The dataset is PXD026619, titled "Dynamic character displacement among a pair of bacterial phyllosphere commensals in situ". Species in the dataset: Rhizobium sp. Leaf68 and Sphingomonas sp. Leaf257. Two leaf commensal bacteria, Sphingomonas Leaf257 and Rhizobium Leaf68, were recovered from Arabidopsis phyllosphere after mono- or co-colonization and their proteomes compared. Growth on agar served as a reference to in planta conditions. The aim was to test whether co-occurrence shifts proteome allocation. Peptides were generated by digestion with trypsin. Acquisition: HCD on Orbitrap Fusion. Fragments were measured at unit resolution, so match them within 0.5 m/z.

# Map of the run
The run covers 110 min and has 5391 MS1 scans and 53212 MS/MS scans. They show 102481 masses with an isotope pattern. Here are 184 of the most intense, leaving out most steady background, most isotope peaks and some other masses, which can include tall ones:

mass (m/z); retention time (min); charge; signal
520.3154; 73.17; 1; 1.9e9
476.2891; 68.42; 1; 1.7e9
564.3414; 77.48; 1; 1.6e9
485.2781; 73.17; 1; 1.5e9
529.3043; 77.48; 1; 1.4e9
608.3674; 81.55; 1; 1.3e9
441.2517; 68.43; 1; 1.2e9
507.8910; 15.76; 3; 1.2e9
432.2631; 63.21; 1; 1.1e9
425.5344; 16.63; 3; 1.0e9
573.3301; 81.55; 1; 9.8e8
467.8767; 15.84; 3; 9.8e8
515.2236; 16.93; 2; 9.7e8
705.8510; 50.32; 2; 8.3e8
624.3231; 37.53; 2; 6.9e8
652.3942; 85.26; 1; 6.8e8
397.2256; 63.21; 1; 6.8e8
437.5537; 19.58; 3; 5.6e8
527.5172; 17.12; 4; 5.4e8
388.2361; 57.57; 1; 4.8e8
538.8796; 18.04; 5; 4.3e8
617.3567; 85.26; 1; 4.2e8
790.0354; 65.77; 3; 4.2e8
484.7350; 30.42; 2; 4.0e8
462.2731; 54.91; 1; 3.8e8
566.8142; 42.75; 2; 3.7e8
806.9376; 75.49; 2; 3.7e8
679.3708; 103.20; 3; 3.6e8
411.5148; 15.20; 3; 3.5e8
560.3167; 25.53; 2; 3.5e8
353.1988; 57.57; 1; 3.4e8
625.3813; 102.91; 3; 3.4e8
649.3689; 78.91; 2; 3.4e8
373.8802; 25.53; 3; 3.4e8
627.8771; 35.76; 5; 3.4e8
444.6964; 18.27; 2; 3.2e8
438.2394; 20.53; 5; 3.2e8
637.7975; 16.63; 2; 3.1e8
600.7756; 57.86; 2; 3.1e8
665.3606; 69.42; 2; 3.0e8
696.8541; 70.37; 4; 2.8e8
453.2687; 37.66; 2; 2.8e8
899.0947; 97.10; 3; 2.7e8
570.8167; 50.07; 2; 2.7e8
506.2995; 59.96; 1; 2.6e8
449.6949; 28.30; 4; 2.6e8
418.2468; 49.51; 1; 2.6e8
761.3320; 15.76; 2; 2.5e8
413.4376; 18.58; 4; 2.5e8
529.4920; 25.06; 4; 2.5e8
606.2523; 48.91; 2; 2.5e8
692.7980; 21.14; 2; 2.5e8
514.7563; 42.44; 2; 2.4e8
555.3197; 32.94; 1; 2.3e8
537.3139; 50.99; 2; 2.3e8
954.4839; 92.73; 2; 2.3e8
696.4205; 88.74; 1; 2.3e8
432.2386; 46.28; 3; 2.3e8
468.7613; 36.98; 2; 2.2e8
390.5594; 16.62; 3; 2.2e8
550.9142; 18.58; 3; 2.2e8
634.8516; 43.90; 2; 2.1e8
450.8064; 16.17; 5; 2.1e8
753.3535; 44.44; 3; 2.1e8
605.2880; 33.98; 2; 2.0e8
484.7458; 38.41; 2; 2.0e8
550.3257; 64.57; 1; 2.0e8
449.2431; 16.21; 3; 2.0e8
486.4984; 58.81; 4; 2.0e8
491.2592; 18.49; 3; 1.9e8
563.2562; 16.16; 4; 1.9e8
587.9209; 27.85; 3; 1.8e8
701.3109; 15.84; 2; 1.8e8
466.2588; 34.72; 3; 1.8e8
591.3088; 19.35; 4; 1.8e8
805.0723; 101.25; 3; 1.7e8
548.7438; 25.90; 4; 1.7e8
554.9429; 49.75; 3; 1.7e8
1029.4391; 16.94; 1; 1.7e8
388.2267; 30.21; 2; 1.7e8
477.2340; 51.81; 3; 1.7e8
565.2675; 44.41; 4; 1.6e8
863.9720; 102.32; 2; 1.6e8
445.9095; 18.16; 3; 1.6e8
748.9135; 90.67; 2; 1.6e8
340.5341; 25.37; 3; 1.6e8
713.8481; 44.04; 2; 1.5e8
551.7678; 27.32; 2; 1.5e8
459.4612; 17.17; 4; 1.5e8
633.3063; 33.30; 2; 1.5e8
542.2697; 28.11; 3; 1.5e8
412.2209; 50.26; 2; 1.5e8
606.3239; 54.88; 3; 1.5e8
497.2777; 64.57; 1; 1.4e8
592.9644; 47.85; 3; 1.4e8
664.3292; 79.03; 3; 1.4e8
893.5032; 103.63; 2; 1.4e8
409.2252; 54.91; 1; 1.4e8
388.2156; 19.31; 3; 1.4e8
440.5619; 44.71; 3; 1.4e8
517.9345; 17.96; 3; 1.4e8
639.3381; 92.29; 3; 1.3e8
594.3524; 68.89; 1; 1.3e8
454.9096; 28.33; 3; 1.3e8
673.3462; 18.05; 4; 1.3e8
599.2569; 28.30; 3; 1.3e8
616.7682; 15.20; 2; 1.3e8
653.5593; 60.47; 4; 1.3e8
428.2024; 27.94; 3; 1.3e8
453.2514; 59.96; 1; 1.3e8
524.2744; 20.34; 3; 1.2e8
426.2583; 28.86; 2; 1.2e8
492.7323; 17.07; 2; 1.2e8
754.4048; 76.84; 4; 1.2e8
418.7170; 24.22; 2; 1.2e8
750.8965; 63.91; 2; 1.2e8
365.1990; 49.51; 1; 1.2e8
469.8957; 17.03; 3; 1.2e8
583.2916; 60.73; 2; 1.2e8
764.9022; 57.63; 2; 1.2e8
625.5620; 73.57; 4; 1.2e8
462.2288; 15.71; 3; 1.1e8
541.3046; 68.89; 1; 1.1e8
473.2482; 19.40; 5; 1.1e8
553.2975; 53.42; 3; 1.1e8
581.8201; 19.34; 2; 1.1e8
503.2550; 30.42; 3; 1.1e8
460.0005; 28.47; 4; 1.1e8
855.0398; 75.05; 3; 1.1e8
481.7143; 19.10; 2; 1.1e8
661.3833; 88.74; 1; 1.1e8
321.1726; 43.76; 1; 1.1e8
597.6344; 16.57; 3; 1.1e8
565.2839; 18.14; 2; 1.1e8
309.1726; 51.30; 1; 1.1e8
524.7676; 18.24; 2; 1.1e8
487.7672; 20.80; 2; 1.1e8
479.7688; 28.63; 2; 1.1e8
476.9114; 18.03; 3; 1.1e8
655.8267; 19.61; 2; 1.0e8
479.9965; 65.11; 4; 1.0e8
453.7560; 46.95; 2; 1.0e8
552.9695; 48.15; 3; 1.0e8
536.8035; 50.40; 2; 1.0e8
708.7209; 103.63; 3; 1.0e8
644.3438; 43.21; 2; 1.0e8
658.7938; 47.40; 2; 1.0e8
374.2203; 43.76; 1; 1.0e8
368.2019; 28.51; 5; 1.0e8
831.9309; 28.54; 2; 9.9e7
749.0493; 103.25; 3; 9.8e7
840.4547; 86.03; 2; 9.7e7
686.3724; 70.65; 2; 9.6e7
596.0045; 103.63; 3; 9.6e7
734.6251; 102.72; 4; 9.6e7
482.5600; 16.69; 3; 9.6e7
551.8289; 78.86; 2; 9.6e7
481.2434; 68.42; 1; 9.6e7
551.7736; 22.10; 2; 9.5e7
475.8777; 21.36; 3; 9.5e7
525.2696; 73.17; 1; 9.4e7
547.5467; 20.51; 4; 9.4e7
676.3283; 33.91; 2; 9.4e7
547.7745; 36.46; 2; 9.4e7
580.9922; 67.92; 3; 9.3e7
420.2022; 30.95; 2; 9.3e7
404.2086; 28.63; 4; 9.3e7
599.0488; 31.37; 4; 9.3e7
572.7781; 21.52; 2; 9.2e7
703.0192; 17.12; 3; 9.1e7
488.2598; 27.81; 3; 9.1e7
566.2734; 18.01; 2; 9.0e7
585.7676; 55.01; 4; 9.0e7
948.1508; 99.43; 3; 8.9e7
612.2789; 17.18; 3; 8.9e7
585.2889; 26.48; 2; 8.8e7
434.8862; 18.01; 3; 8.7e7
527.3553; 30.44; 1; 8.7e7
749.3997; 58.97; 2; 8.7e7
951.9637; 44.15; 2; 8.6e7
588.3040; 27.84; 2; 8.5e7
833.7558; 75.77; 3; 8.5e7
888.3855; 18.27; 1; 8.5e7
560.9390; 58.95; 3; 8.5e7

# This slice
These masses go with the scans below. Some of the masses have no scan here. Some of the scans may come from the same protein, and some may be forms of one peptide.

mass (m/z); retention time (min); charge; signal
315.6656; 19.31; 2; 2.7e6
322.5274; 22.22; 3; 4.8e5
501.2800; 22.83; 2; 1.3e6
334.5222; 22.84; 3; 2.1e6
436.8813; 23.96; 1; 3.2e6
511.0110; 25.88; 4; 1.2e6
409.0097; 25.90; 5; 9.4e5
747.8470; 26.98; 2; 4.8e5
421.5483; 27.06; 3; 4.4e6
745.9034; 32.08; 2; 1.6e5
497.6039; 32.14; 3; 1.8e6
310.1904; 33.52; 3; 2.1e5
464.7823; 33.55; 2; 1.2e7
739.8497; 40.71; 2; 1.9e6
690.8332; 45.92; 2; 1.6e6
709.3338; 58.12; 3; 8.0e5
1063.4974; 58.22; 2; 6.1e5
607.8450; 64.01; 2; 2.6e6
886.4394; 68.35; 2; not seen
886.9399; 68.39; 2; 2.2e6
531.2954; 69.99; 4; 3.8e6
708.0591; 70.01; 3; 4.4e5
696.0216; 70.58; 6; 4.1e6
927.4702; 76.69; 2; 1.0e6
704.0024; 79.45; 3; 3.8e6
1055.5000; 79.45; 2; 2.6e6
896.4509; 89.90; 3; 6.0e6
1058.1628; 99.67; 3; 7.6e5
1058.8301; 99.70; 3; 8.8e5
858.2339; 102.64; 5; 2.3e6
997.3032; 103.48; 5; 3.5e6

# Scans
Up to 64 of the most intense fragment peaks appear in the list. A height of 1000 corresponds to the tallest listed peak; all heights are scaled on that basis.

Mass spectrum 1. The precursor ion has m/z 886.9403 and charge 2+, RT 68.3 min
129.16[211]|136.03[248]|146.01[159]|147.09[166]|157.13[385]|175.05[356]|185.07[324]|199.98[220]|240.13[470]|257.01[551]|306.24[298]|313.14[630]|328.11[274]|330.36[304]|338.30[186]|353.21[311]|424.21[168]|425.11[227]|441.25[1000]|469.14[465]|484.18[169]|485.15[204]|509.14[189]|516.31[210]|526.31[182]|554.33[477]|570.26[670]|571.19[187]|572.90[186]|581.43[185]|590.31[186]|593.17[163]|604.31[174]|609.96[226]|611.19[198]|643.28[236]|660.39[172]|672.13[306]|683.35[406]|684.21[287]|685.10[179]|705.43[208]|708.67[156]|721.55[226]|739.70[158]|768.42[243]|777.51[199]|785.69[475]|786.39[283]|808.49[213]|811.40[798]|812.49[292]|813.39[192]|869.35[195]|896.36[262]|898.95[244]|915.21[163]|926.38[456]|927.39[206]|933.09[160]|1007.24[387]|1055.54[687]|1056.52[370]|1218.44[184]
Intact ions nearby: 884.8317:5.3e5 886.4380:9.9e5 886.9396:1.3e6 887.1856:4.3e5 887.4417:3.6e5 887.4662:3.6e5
Peptide: IAQQLYEDGAITYMR selected as M+1
Probability correct: 99%
Competing matches: -
Interpreted peaks: {"136.03": "Imm-Y", "157.13": "a2", "175.05": "y1", "185.07": "b2", "306.24": "y2", "313.14": "b3", "424.21": "b4-NH3", "441.25": "b4", "469.14": "y3", "526.31": "a5", "554.33": "b5", "570.26": "y4", "571.19": "y4 13C", "609.96": "y10 2+", "683.35": "y5", "811.40": "y7", "812.49": "y7 13C", "926.38": "y8", "927.39": "y8 13C", "1055.54": "y9", "1056.52": "y9 13C", "1218.44": "y10"}

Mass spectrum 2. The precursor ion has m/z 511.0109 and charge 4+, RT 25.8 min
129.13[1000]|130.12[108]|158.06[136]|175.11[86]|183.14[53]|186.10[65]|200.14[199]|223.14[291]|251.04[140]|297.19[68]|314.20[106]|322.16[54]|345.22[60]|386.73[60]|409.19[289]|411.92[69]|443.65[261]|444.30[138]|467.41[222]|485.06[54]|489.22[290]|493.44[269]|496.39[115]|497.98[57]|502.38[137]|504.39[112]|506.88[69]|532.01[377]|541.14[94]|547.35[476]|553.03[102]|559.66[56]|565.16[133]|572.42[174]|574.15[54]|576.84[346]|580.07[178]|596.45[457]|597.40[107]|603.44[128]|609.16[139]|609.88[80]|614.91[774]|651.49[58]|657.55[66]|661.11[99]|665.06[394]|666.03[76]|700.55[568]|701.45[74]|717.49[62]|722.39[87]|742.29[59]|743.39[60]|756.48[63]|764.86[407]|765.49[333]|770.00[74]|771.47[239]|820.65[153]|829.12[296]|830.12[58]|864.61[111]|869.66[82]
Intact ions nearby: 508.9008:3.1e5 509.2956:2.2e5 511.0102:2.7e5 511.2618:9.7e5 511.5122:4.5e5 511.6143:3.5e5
Peptide: AKNAQEAHEAIRPTDFSR
Probability correct: 99%
Competing matches: -
Interpreted peaks: {"158.06": "y1-NH3 or b3 2+", "175.11": "y1", "183.14": "b2-NH3", "200.14": "b2", "297.19": "b3-NH3", "314.20": "b3", "409.19": "y3", "496.39": "y8 2+ or b5-NH3", "532.01": "y9 2+", "576.84": "y15 3+", "596.45": "y10 2+", "614.91": "y16 3+", "657.55": "y17 3+", "665.06": "y11 2+", "700.55": "y12 2+", "722.39": "y6", "764.86": "y13 2+", "829.12": "y14 2+", "864.61": "y15 2+"}

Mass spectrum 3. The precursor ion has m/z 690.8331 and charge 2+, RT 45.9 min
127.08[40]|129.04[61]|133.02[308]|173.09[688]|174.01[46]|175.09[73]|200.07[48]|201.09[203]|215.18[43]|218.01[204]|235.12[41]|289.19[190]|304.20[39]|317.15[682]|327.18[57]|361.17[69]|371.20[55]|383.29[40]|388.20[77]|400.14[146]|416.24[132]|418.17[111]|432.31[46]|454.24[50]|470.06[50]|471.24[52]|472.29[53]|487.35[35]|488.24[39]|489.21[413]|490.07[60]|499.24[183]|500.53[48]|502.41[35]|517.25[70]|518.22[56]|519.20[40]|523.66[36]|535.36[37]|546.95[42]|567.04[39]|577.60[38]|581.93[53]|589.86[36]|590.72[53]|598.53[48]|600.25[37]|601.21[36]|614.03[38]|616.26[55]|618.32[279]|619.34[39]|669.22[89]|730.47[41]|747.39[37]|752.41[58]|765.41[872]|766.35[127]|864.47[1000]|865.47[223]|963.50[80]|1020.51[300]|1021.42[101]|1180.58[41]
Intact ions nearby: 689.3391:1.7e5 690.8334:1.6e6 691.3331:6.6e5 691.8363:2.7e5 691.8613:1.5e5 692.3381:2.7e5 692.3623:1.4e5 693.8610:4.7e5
Peptide: TVC(cam)GVVFEGQER
Probability correct: 99%
Competing matches: -
Interpreted peaks: {"173.09": "a2", "175.09": "y1", "201.09": "b2", "304.20": "y2", "361.17": "b3", "383.29": "y6 2+", "400.14": "b4-H2O", "418.17": "b4", "432.31": "y3", "471.24": "y4-H2O", "472.29": "y4-NH3", "489.21": "y4", "490.07": "y4 13C", "499.24": "b5-H2O", "517.25": "b5", "600.25": "y5-H2O", "616.26": "b6", "618.32": "y5", "619.34": "y5 13C", "747.39": "y6-H2O", "765.41": "y6", "766.35": "y6 13C", "864.47": "y7", "865.47": "y7 13C", "963.50": "y8", "1020.51": "y9", "1021.42": "y9 13C", "1180.58": "y10"}

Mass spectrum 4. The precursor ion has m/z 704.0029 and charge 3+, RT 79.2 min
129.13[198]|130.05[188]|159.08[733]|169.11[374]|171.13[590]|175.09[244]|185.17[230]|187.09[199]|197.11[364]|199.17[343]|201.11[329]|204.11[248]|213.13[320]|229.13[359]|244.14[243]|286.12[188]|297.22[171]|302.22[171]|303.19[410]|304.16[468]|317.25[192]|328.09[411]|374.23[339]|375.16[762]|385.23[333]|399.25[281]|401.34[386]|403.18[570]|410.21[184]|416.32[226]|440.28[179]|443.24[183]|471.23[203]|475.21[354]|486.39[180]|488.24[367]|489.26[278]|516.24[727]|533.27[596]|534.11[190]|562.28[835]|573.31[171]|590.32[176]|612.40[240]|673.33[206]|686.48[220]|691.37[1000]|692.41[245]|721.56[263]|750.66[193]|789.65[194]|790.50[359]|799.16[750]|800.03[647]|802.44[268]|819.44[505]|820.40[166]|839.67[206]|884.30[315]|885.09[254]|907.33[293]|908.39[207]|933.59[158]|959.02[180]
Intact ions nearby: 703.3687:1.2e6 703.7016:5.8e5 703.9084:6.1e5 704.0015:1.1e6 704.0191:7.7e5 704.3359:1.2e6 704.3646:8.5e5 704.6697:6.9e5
Peptide: VVPVYETMEGWQESTAGAR
Probability correct: 99%
Competing matches: -
Interpreted peaks: {"159.08": "Imm-W", "171.13": "a2", "175.09": "y1", "199.17": "b2", "286.12": "y3-NH3", "303.19": "y3", "374.23": "y4", "410.21": "y8 2+", "475.21": "y5", "562.28": "y6", "673.33": "y7-H2O", "691.37": "y7", "692.41": "y7 13C", "819.44": "y8", "820.40": "y8 13C"}

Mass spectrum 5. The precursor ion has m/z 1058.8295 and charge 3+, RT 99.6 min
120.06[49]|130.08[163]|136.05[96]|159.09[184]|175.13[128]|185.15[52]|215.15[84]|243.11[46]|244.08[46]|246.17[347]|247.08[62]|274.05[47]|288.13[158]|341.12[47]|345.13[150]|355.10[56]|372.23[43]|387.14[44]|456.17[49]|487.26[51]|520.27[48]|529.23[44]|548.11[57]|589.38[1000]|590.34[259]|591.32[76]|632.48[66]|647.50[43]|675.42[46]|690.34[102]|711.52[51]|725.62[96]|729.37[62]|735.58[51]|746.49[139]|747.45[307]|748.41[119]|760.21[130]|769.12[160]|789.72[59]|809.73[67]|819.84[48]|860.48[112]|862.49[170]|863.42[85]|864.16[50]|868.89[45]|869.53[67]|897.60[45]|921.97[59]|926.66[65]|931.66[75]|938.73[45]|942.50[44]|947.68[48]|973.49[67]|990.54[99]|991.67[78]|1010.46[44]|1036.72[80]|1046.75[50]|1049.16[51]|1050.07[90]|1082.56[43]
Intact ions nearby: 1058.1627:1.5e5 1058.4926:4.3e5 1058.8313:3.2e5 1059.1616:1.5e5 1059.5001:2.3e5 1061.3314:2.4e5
Peptide: EIEAFRPQEYWSVTADMEQDGTPFVAR selected as M+2
Probability correct: 99%
Competing matches: -
Interpreted peaks: {"120.06": "Imm-F", "136.05": "Imm-Y", "159.09": "Imm-W", "175.13": "y1", "215.15": "a2", "243.11": "b2", "246.17": "y2", "345.13": "y3", "372.23": "b3", "589.38": "y5", "632.48": "b10 2+", "690.34": "y6", "725.62": "b11 2+", "746.49": "b6", "747.45": "y7", "748.41": "y7 13C", "769.12": "b12 2+", "862.49": "y8", "863.42": "y8 13C", "868.89": "b14 2+", "973.49": "y9-NH3", "990.54": "y9", "991.67": "y9 13C", "1082.56": "b9-H2O"}

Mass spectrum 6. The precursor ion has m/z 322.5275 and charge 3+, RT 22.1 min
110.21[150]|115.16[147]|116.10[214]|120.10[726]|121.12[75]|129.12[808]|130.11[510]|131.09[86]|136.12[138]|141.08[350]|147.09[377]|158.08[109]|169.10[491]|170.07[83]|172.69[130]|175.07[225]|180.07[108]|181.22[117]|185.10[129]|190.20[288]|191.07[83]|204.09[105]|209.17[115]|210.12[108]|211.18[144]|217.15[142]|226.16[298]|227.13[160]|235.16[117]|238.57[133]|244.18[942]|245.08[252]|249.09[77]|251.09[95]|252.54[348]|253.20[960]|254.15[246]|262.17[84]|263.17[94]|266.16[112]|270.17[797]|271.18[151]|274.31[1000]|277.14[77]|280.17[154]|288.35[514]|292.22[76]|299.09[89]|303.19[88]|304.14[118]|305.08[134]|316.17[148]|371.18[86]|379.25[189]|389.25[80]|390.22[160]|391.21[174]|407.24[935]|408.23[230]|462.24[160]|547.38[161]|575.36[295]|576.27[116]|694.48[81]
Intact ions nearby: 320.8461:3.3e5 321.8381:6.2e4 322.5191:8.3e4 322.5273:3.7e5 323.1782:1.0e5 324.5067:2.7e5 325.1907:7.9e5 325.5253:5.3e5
Peptide: LRHPAFPK
Probability correct: 99%
Competing matches: -
Interpreted peaks: {"110.21": "Imm-H", "120.10": "Imm-F", "129.12": "y1-H2O", "147.09": "y1", "169.10": "b4 3+", "204.09": "b3 2+", "226.16": "y2-H2O", "244.18": "y2", "252.54": "b4 2+", "270.17": "b2", "280.17": "y5 2+", "288.35": "b5 2+", "379.25": "a3", "389.25": "b3-H2O", "390.22": "b3-NH3", "391.21": "y3", "407.24": "b3", "408.23": "b3 13C", "462.24": "y4", "575.36": "b5", "576.27": "b5 13C"}

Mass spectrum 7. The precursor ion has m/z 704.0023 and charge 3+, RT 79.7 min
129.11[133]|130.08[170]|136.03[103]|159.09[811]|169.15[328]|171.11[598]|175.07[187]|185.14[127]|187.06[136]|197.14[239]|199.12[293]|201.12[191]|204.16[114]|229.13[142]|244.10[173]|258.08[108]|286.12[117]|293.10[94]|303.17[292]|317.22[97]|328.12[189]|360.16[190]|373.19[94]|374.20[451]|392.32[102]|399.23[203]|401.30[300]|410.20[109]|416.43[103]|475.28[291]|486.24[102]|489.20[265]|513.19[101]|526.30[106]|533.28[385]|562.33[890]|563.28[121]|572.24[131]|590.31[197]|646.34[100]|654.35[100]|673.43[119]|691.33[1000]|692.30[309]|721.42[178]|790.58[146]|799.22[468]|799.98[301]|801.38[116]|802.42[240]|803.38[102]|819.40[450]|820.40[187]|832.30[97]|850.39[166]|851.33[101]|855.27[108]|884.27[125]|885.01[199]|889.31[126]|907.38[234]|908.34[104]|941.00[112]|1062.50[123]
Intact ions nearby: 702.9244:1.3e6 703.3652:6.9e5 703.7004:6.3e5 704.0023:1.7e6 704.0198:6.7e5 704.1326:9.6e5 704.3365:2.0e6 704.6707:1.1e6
Same precursor as scan 4 and at about the same time. Shared peaks include scan 4's y1, y3, y4, y5, y6, y7, y8 and y8 2+.
Peptide: VVPVYETMEGWQESTAGAR
Probability correct: 99%
Competing matches: -
Interpreted peaks: {"136.03": "Imm-Y", "159.09": "Imm-W", "171.11": "a2", "175.07": "y1", "199.12": "b2", "229.13": "y2-NH3", "286.12": "y3-NH3", "303.17": "y3", "374.20": "y4", "410.20": "y8 2+", "475.28": "y5", "562.33": "y6", "563.28": "y6 13C", "646.34": "b11 2+", "691.33": "y7", "692.30": "y7 13C", "801.38": "y8-H2O", "819.40": "y8", "820.40": "y8 13C", "1062.50": "y10"}

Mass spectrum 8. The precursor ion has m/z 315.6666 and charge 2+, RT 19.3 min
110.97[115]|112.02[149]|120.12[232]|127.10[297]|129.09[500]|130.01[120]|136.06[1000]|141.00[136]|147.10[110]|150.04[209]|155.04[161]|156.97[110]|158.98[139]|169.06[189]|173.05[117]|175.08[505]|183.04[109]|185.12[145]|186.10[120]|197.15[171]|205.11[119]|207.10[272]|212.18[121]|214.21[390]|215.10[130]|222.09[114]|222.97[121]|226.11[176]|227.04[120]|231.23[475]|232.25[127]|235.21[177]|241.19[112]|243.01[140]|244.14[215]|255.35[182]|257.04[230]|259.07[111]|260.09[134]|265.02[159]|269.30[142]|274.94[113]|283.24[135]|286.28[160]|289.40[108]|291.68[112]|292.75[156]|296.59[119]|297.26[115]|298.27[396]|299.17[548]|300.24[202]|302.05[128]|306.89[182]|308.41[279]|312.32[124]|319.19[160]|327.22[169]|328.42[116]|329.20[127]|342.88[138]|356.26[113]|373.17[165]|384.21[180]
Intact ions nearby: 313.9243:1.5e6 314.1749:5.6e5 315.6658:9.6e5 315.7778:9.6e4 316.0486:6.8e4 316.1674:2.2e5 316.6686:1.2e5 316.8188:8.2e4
Peptide: unknown

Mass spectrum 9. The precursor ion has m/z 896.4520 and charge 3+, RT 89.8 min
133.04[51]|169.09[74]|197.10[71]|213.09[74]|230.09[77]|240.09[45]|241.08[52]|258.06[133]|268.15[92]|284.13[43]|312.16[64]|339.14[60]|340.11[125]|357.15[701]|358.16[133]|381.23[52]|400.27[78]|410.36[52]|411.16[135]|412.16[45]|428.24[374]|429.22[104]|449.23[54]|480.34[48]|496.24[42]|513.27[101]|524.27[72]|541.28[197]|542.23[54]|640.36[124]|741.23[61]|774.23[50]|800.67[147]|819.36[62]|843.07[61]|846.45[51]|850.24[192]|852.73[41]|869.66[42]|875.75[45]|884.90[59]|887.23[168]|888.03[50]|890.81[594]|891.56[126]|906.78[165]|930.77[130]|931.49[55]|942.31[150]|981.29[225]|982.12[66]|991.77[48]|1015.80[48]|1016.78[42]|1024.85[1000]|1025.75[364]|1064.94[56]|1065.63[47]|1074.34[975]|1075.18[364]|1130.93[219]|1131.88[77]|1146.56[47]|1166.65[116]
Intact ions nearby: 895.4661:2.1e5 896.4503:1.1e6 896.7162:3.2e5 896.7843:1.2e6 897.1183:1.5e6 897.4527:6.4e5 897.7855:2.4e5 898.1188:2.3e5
Peptide: C(cam)PVALVSTSPEREDTILVRDPFAD
Probability correct: 99%
Competing matches: -
Interpreted peaks: {"133.04": "a1", "230.09": "a2", "240.09": "b2-H2O", "258.06": "b2", "339.14": "b3-H2O", "340.11": "b3-NH3", "357.15": "b3", "358.16": "b3 13C", "411.16": "b4-NH3", "412.16": "b4-NH3 13C", "428.24": "b4", "429.22": "b4 13C", "449.23": "y4", "513.27": "a5", "541.28": "b5", "542.23": "b5 13C", "640.36": "b6", "819.36": "y7", "887.23": "y15 2+", "890.81": "precursor-H2O 3+", "930.77": "y16 2+", "981.29": "y17 2+", "1024.85": "y18 2+", "1074.34": "y19 2+", "1130.93": "y20 2+", "1146.56": "y10"}

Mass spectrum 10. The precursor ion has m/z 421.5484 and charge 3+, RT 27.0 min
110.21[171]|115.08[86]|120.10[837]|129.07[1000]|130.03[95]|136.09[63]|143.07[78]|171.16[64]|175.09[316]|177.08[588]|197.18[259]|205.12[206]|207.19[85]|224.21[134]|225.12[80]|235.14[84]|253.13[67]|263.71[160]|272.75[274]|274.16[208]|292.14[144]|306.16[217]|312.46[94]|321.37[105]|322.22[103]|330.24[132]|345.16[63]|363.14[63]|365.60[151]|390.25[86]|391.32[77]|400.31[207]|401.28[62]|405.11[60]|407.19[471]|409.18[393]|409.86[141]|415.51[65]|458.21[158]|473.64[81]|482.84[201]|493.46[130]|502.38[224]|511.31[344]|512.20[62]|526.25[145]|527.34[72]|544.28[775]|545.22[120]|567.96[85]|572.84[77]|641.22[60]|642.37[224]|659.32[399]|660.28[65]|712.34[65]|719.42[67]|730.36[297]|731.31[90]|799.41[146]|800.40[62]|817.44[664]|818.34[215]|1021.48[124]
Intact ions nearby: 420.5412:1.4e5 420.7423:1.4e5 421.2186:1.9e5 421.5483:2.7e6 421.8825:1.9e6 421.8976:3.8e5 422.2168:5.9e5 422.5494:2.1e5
Peptide: KLGFSADHTMR
Probability correct: 99%
Competing matches: -
Interpreted peaks: {"110.21": "Imm-H", "120.10": "Imm-F", "175.09": "y1", "224.21": "b2-H2O", "272.75": "y4 2+", "306.16": "y2", "330.24": "y5 2+", "365.60": "y6 2+", "390.25": "y3-NH3", "400.31": "y7-H2O 2+", "407.19": "y3", "409.18": "y7 2+", "415.51": "precursor-H2O 3+", "482.84": "y8 2+", "502.38": "y9-H2O 2+", "511.31": "y9 2+", "526.25": "y4-H2O", "544.28": "y4", "545.22": "y4 13C", "567.96": "y10 2+", "641.22": "y5-H2O", "659.32": "y5", "660.28": "y5 13C", "712.34": "y6-H2O", "719.42": "b7", "730.36": "y6", "731.31": "y6 13C", "817.44": "y7", "818.34": "y7 13C", "1021.48": "y9"}

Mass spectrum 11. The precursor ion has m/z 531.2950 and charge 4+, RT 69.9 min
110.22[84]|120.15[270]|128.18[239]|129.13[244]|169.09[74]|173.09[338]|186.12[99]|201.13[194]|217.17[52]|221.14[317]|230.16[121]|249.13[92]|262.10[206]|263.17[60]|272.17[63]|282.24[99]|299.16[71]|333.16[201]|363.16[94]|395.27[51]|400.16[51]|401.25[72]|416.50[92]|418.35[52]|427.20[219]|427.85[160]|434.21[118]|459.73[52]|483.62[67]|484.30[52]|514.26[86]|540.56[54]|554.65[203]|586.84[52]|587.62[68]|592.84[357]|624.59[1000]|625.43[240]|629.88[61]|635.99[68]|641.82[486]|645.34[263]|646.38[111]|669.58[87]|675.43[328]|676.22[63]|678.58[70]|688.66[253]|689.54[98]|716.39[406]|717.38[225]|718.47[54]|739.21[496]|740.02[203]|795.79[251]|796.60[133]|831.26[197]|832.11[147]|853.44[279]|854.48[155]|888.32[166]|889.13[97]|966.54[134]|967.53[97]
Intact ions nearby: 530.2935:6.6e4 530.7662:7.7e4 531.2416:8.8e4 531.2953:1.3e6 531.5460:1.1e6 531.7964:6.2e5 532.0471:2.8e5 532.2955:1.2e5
Peptide: VTFNAITKPAILHAMQNPR
Probability correct: 99%
Competing matches: -
Interpreted peaks: {"110.22": "Imm-H", "120.15": "Imm-F", "173.09": "a2", "201.13": "b2", "272.17": "y2", "427.20": "y7 2+", "434.21": "a4", "514.26": "y4", "540.56": "y9 2+", "554.65": "y15 3+", "624.59": "y11 2+", "641.82": "y17 3+", "645.34": "y5", "675.43": "y18 3+", "688.66": "y12 2+", "716.39": "y6", "717.38": "y6 13C", "739.21": "y13 2+", "795.79": "y14 2+", "831.26": "y15 2+", "853.44": "y7", "854.48": "y7 13C", "888.32": "y16 2+", "966.54": "y8", "967.53": "y8 13C"}

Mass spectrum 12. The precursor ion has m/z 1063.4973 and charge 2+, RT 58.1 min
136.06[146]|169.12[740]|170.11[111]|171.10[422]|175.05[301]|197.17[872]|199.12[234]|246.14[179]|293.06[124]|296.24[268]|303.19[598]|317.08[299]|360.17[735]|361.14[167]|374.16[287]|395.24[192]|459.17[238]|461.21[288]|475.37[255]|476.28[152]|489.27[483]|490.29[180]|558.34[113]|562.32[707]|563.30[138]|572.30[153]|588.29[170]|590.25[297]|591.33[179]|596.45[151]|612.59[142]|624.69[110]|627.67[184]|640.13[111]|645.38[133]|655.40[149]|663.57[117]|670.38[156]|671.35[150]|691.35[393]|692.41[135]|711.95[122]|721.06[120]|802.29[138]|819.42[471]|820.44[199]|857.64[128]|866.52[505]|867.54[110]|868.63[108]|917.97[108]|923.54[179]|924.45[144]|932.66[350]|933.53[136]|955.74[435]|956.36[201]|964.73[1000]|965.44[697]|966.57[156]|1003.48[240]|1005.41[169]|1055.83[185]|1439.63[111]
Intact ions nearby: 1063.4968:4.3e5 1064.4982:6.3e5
Relative to scan 4, this peptide measures about 15.99 Da heavier. Shared peaks include scan 4's b2, y1, y3, y4, y5, y6, y7 and y8.
Peptide: VVPVYETM(ox)EGWQESTAGAR
Probability correct: 99%
Competing matches: -
Interpreted peaks: {"136.06": "Imm-Y", "171.10": "a2", "175.05": "y1", "199.12": "b2", "246.14": "y2", "296.24": "b3", "303.19": "y3", "374.16": "y4", "395.24": "b4", "475.37": "y5", "558.34": "b5", "562.32": "y6", "563.30": "y6 13C", "596.45": "y11 2+", "691.35": "y7", "692.41": "y7 13C", "802.29": "y8-NH3", "819.42": "y8", "820.44": "y8 13C", "866.52": "y15 2+", "964.73": "y17 2+", "1005.41": "y9", "1439.63": "y13"}

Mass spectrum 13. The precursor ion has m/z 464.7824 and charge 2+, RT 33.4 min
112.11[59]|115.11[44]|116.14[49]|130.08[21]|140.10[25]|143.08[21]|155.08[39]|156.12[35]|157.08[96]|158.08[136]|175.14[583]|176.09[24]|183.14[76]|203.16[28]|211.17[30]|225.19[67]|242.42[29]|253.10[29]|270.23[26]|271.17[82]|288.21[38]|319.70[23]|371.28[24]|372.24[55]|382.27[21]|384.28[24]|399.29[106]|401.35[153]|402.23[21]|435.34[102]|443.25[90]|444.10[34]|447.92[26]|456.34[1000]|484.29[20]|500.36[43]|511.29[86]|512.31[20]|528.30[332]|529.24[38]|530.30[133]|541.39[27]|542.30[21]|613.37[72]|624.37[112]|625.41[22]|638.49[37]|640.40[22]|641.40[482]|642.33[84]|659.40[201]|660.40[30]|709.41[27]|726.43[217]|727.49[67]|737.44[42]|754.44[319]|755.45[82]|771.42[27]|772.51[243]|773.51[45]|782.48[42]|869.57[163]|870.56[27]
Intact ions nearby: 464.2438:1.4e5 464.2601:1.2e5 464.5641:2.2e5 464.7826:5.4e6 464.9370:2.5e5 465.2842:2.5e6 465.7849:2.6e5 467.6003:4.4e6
Peptide: RIEELIR
Probability correct: 99%
Competing matches: -
Interpreted peaks: {"157.08": "y1-H2O", "158.08": "y1-NH3", "175.14": "y1", "253.10": "b2-NH3", "271.17": "y2-NH3", "288.21": "y2", "371.28": "a3", "382.27": "b3-NH3", "384.28": "y3-NH3", "399.29": "b3", "401.35": "y3", "402.23": "y3 13C", "500.36": "a4", "511.29": "b4-NH3", "528.30": "b4", "529.24": "b4 13C", "530.30": "y4", "613.37": "a5", "624.37": "b5-NH3", "625.41": "b5-NH3 13C", "641.40": "b5", "659.40": "y5", "660.40": "y5 13C", "726.43": "a6", "737.44": "b6-NH3", "754.44": "b6", "772.51": "y6", "773.51": "y6 13C"}

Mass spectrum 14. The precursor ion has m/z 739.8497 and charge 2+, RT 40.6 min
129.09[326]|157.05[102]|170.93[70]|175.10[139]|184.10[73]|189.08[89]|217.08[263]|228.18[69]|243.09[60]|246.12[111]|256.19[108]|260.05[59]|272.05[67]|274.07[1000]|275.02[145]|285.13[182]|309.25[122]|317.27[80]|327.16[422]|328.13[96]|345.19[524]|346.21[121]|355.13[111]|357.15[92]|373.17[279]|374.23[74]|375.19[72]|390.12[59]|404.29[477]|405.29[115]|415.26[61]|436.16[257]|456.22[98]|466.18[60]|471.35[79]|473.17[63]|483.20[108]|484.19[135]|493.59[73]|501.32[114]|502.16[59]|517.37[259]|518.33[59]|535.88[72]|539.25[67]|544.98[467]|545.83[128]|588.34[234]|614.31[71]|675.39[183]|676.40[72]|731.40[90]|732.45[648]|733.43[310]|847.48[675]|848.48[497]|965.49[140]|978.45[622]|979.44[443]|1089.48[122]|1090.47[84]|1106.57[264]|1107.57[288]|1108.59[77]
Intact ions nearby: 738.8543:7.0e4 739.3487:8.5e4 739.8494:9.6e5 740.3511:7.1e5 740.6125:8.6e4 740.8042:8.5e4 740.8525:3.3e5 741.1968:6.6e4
Peptide: TDGVQMDGSAISAAR
Probability correct: 99%
Competing matches: -
Interpreted peaks: {"157.05": "y1-H2O", "175.10": "y1", "189.08": "a2", "217.08": "b2", "228.18": "y2-H2O", "246.12": "y2 or a3", "256.19": "b3-H2O", "274.07": "b3", "317.27": "y3", "345.19": "a4", "355.13": "b4-H2O", "373.17": "b4", "374.23": "b4 13C", "404.29": "y4", "405.29": "y4 13C", "415.26": "y9-H2O 2+", "473.17": "a5", "483.20": "b5-H2O", "484.19": "b5-NH3", "501.32": "b5", "517.37": "y5", "518.33": "y5 13C", "588.34": "y6", "614.31": "b6-H2O", "675.39": "y7", "676.40": "y7 13C", "732.45": "y8", "733.43": "y8 13C", "847.48": "y9", "978.45": "y10", "979.44": "y10 13C", "1089.48": "y11-NH3", "1090.47": "y11-NH3 13C", "1106.57": "y11"}

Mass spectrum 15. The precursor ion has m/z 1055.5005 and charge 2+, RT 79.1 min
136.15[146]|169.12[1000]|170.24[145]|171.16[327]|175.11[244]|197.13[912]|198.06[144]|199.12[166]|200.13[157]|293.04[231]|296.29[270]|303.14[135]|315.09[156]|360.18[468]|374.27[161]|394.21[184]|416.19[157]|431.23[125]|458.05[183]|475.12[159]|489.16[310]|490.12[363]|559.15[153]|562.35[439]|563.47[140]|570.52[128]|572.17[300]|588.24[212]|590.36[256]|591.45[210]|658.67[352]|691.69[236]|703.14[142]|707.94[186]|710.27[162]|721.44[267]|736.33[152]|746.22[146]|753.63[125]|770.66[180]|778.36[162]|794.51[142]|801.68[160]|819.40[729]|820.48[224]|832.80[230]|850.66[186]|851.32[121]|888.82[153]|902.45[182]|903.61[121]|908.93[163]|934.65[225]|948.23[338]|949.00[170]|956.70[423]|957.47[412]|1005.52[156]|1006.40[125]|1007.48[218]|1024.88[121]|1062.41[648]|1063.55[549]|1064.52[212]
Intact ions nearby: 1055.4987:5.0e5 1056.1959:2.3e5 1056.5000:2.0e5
The same neutral mass as scan 4, in a different charge state and at about the same time. The peaks in common include that scan's b2, y1, y3, y4, y6 and y8.
Peptide: VVPVYETMEGWQESTAGAR
Probability correct: 99%
Competing matches: -
Interpreted peaks: {"136.15": "Imm-Y", "171.16": "a2", "175.11": "y1", "199.12": "b2", "296.29": "b3", "303.14": "y3", "374.27": "y4", "562.35": "y6", "563.47": "y6 13C", "819.40": "y8", "820.48": "y8 13C", "956.70": "y17 2+", "1005.52": "y9", "1006.40": "y9 13C", "1062.41": "y10", "1063.55": "y10 13C"}

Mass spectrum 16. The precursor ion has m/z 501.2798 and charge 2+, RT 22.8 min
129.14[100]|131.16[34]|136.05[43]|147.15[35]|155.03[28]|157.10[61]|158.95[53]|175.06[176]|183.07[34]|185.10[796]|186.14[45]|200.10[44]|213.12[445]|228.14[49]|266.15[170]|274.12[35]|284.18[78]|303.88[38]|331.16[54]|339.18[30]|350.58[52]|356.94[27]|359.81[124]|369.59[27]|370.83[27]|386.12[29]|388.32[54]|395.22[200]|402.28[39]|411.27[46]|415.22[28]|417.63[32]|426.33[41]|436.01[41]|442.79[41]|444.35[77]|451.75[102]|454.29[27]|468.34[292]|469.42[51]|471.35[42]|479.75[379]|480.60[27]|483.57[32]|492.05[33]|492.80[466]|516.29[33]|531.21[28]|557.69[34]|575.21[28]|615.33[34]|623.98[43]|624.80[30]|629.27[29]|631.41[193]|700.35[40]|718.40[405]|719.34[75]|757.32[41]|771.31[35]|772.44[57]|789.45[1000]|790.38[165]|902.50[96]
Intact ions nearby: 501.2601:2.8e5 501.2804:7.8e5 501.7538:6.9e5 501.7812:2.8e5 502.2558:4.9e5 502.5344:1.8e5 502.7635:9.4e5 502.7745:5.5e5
Peptide: VLASYGHVR
Probability correct: 99%
Competing matches: -
Interpreted peaks: {"136.05": "Imm-Y", "157.10": "y1-H2O", "175.06": "y1", "185.10": "a2", "213.12": "b2", "266.15": "b3-H2O", "274.12": "y2", "284.18": "b3", "359.81": "y6 2+", "395.22": "y7 2+", "411.27": "y3", "451.75": "y8 2+", "468.34": "y4", "469.42": "y4 13C", "516.29": "b5-H2O", "631.41": "y5", "718.40": "y6", "719.34": "y6 13C", "771.31": "y7-H2O", "772.44": "y7-NH3", "789.45": "y7", "790.38": "y7 13C", "902.50": "y8"}

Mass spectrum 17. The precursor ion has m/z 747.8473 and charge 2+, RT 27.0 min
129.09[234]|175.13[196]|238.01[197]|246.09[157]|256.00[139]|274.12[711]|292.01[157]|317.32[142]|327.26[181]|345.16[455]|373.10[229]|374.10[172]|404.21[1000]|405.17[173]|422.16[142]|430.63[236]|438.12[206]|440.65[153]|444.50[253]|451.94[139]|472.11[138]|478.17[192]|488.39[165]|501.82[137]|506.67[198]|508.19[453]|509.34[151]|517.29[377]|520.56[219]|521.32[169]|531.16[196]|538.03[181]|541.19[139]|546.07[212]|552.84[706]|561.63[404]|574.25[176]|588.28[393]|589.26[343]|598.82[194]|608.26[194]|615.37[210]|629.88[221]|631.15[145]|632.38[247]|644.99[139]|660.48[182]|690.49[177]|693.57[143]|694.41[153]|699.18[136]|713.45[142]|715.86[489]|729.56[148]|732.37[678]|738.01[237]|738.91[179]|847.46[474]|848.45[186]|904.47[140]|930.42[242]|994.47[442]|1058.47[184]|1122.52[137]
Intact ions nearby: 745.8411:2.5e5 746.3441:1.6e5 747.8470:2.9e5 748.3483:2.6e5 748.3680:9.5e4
Against scan 14, this peptide measures about 16.00 Da heavier. The peaks in common include scan 14's b4, y1, y3, y4, y5, y6, y8 and y9. Moved by the same mass: scan 14's y10 to 994.47, y11 to 1122.52.
Peptide: TDGVQM(ox)DGSAISAAR
Probability correct: 99%
Competing matches: -
Interpreted peaks: {"175.13": "y1", "246.09": "y2 or a3", "256.00": "b3-H2O", "274.12": "b3", "317.32": "y3", "345.16": "a4", "373.10": "b4", "404.21": "y4", "405.17": "y4 13C", "517.29": "y5", "561.63": "y11 2+", "588.28": "y6", "631.15": "b6-NH3", "732.37": "y8", "847.46": "y9", "848.45": "y9 13C", "994.47": "y10", "1122.52": "y11"}

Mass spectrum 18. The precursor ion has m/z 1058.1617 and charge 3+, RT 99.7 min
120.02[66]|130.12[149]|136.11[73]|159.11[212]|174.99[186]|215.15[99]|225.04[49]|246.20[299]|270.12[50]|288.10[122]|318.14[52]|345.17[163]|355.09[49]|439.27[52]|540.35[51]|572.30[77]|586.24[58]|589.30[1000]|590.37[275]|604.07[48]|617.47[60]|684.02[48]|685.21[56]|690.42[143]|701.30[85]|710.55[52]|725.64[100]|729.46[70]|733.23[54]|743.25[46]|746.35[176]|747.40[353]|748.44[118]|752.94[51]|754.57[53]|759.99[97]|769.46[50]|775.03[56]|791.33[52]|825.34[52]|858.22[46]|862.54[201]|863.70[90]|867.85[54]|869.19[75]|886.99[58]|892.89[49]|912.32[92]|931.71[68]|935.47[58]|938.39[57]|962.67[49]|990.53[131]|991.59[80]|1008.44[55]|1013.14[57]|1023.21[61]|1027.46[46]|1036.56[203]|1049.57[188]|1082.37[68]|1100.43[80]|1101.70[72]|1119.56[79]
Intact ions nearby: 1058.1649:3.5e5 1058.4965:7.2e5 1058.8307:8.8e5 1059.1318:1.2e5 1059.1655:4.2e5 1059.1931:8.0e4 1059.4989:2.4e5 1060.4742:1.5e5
Peptide: EIEAFRPQEYWSVTADMEQDGTPFVAR
Probability correct: 99%
Competing matches: -
Interpreted peaks: {"120.02": "Imm-F", "136.11": "Imm-Y", "159.11": "Imm-W", "174.99": "y1", "215.15": "a2", "225.04": "b2-H2O", "246.20": "y2", "345.17": "y3", "589.30": "y5", "690.42": "y6", "725.64": "b11 2+", "746.35": "b6", "747.40": "y7", "748.44": "y7 13C", "825.34": "b7-H2O", "862.54": "y16 2+ or y8", "990.53": "y9", "991.59": "y9 13C", "1027.46": "b17 2+", "1100.43": "b9", "1119.56": "y10"}

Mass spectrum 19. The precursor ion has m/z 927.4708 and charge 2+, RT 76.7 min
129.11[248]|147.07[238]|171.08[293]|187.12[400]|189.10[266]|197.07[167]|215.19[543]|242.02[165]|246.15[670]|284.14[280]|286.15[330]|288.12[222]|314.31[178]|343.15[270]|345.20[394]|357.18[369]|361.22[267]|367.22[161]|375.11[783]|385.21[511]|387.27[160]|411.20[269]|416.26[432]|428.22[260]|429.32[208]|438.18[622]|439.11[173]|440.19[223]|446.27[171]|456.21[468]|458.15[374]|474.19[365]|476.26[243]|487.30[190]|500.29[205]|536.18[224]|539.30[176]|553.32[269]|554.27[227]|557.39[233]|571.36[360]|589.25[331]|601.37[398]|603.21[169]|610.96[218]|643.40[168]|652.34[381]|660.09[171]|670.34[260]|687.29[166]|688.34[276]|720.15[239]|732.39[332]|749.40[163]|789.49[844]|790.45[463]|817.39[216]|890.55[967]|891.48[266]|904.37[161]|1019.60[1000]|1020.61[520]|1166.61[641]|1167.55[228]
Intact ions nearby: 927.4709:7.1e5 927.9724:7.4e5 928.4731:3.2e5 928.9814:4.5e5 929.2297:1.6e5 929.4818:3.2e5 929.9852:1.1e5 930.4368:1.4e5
Peptide: LTSTADVFETGMNAAVVK
Probability correct: 99%
Competing matches: -
Interpreted peaks: {"129.11": "y1-H2O", "147.07": "y1", "187.12": "a2", "197.07": "b2-H2O", "215.19": "b2", "246.15": "y2", "284.14": "b3-H2O", "345.20": "y3", "385.21": "b4-H2O", "416.26": "y4", "446.27": "a5", "456.21": "b5-H2O", "474.19": "b5", "487.30": "y5", "571.36": "b6-H2O", "589.25": "b6", "601.37": "y6", "670.34": "b7-H2O", "688.34": "b7", "732.39": "y7", "789.49": "y8", "790.45": "y8 13C", "817.39": "b8-H2O", "890.55": "y9", "891.48": "y9 13C", "1019.60": "y10", "1020.61": "y10 13C", "1166.61": "y11", "1167.55": "y11 13C"}

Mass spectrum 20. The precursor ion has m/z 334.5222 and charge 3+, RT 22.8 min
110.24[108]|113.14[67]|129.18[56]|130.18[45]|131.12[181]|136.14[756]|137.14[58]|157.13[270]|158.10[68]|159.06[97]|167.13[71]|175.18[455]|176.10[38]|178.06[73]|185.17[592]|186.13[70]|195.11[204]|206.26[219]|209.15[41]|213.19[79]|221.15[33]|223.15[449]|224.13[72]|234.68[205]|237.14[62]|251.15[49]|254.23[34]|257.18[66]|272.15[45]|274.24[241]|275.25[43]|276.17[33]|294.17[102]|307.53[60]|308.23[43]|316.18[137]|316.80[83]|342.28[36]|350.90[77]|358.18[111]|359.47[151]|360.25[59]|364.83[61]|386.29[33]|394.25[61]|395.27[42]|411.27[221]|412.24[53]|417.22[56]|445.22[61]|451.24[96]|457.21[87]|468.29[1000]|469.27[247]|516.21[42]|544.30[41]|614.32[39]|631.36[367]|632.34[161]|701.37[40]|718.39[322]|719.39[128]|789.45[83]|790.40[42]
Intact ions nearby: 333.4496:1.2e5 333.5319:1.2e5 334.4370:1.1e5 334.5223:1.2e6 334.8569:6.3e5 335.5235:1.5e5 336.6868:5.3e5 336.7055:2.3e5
Same neutral mass as scan 16, in a different charge state and at about the same time. The peaks in common include that scan's b2, y1, y2, y3, y4, y5, y6 and y7.
Peptide: VLASYGHVR
Probability correct: 99%
Competing matches: -
Interpreted peaks: {"110.24": "Imm-H", "136.14": "Imm-Y", "157.13": "y1-H2O or y4 3+", "175.18": "y1", "185.17": "a2", "195.11": "b2-H2O", "206.26": "y3 2+", "213.19": "b2", "234.68": "y4 2+", "257.18": "y2-NH3", "274.24": "y2", "316.18": "y5 2+", "364.83": "b7 2+", "394.25": "y3-NH3", "411.27": "y3", "412.24": "y3 13C", "468.29": "y4", "469.27": "y4 13C", "631.36": "y5", "632.34": "y5 13C", "701.37": "y6-NH3", "718.39": "y6", "719.39": "y6 13C", "789.45": "y7", "790.40": "y7 13C"}

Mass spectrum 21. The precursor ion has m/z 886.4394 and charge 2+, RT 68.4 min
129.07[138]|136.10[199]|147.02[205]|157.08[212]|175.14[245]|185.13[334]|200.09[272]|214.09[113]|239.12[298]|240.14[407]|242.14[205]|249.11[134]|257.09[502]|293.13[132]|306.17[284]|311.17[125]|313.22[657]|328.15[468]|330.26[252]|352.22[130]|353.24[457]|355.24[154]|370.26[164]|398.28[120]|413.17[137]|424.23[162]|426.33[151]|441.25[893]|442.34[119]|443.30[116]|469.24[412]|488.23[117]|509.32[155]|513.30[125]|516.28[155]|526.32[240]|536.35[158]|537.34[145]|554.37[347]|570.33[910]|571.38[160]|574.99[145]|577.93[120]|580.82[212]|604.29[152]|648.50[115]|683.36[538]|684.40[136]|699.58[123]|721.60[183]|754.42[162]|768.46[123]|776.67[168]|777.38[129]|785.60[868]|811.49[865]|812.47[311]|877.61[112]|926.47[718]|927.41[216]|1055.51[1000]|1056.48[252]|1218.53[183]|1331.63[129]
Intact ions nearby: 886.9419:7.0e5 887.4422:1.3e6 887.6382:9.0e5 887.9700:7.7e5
Peptide: IAQQLYEDGAITYMR
Probability correct: 99%
Competing matches: -
Interpreted peaks: {"136.10": "Imm-Y", "157.08": "a2 or y1-H2O", "175.14": "y1", "185.13": "b2", "306.17": "y2", "313.22": "b3", "424.23": "b4-NH3", "441.25": "b4", "442.34": "b4 13C", "469.24": "y3", "526.32": "a5", "536.35": "b5-H2O", "554.37": "b5", "570.33": "y4", "571.38": "y4 13C", "683.36": "y5", "684.40": "y5 13C", "754.42": "y6", "811.49": "y7", "812.47": "y7 13C", "877.61": "precursor-H2O 2+", "926.47": "y8", "927.41": "y8 13C", "1055.51": "y9", "1056.48": "y9 13C", "1218.53": "y10", "1331.63": "y11"}

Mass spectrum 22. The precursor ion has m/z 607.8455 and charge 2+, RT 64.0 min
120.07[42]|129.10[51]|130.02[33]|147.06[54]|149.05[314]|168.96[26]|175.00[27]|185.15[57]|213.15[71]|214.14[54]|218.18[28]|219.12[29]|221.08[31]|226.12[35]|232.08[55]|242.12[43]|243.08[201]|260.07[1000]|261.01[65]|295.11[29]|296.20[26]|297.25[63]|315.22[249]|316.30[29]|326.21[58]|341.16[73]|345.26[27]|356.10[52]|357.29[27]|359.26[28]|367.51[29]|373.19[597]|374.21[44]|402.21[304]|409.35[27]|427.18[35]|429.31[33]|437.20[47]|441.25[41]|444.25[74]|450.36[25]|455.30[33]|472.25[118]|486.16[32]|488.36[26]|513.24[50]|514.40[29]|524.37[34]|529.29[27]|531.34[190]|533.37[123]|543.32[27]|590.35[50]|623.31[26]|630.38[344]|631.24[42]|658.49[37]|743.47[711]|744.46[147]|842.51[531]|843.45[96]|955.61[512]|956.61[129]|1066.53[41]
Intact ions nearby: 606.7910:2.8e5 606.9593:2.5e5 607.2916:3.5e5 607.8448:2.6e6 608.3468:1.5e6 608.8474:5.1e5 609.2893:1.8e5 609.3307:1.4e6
Peptide: MQLVIVESPAK
Probability correct: 99%
Competing matches: -
Interpreted peaks: {"129.10": "y1-H2O", "147.06": "y1", "218.18": "y2", "232.08": "a2", "242.12": "b2-H2O", "243.08": "b2-NH3", "260.07": "b2", "297.25": "y3-H2O", "315.22": "y3", "345.26": "a3", "356.10": "b3-NH3", "373.19": "b3", "374.21": "b3 13C", "402.21": "y4", "444.25": "a4", "455.30": "b4-NH3", "472.25": "b4", "513.24": "y5-H2O", "531.34": "y5", "533.37": "y10-H2O 2+", "630.38": "y6", "631.24": "y6 13C", "743.47": "y7", "744.46": "y7 13C", "842.51": "y8", "843.45": "y8 13C", "955.61": "y9", "956.61": "y9 13C"}

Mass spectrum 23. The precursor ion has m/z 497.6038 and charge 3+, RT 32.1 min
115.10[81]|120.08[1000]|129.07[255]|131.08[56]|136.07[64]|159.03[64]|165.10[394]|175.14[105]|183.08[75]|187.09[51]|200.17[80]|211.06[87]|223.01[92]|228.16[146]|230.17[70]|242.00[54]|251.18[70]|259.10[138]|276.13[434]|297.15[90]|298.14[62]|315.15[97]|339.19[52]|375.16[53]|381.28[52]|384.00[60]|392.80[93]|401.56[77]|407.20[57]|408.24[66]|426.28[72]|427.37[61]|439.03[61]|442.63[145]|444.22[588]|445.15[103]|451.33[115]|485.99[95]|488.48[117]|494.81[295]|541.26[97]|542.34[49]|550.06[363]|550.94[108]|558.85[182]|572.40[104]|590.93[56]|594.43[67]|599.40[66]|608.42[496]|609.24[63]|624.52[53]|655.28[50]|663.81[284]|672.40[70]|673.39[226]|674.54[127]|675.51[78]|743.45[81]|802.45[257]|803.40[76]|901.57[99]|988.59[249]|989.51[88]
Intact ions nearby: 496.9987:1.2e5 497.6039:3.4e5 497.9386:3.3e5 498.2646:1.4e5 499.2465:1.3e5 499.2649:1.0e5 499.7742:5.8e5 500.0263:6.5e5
Peptide: FQVQSVETKPATR
Probability correct: 99%
Competing matches: -
Interpreted peaks: {"120.08": "Imm-F", "175.14": "y1", "259.10": "b2-NH3 or y2-NH3", "276.13": "y2 or b2", "375.16": "b3", "392.80": "y7-H2O 2+", "426.28": "y4-H2O", "444.22": "y4", "445.15": "y4 13C", "451.33": "y8 2+ or b8-H2O 2+", "485.99": "y9-H2O 2+", "494.81": "y9 2+", "558.85": "y10 2+", "572.40": "y5", "608.42": "y11 2+ or b11 2+", "673.39": "y6", "674.54": "y6 13C", "802.45": "y7", "803.40": "y7 13C", "901.57": "y8", "988.59": "y9", "989.51": "y9 13C"}

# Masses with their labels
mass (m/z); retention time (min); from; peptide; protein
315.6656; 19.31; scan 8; unknown; -
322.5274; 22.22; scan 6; LRHPAFPK; Cell wall hydrolase (A0ABU5LLZ5)
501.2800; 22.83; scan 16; VLASYGHVR; topA
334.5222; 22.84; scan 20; VLASYGHVR; topA
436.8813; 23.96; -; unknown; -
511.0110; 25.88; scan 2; AKNAQEAHEAIRPTDFSR; topA
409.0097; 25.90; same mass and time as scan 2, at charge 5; AKNAQEAHEAIRPTDFSR; topA
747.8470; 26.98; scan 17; TDGVQM(ox)DGSAISAAR; topA
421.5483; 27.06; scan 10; KLGFSADHTMR; topA
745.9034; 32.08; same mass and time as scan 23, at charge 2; FQVQSVETKPATR; topA
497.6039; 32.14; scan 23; FQVQSVETKPATR; topA
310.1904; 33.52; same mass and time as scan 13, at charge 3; RIEELIR; purA
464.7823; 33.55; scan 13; RIEELIR; purA
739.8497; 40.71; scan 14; TDGVQMDGSAISAAR; topA
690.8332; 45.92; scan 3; TVC(cam)GVVFEGQER; Cell wall hydrolase (A0ABU5LLZ5)
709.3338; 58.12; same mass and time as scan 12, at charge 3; VVPVYETM(ox)EGWQESTAGAR; purA
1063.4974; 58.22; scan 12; VVPVYETM(ox)EGWQESTAGAR; purA
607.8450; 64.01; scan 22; MQLVIVESPAK; topA
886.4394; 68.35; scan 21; IAQQLYEDGAITYMR; topA
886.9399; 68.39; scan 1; IAQQLYEDGAITYMR selected as M+1; topA
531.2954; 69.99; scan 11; VTFNAITKPAILHAMQNPR; topA
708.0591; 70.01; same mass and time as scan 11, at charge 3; VTFNAITKPAILHAMQNPR; topA
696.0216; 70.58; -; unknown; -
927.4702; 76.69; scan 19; LTSTADVFETGMNAAVVK; a variant or close relative of topA
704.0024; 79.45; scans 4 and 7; VVPVYETMEGWQESTAGAR; purA
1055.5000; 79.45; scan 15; VVPVYETMEGWQESTAGAR; purA
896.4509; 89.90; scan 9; C(cam)PVALVSTSPEREDTILVRDPFAD; purA
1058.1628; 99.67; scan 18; EIEAFRPQEYWSVTADMEQDGTPFVAR; topA
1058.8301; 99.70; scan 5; EIEAFRPQEYWSVTADMEQDGTPFVAR selected as M+2; topA
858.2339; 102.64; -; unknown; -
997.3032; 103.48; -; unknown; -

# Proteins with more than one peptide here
- Scans 1, 2, 5, 10, 11, 14, 16, 17, 18, 19, 20, 21, 22 and 23: 10 peptides of DNA topoisomerase 1 (topA, A0ABU5LTK6, Sphingomonas sanguinis) or of its close relatives.
- Scans 3 and 6: 2 peptides of Cell wall hydrolase (N4G62_01680, A0ABU5LLZ5, Sphingomonas sanguinis). These scans cover residues 137-156 of its 427 residues.
- Scans 4, 7, 9, 12, 13 and 15: 3 peptides of Adenylosuccinate synthetase (purA, A0ABU5LM32, Sphingomonas sanguinis). These scans cover residues 366-384 and 399-429 of its 429 residues.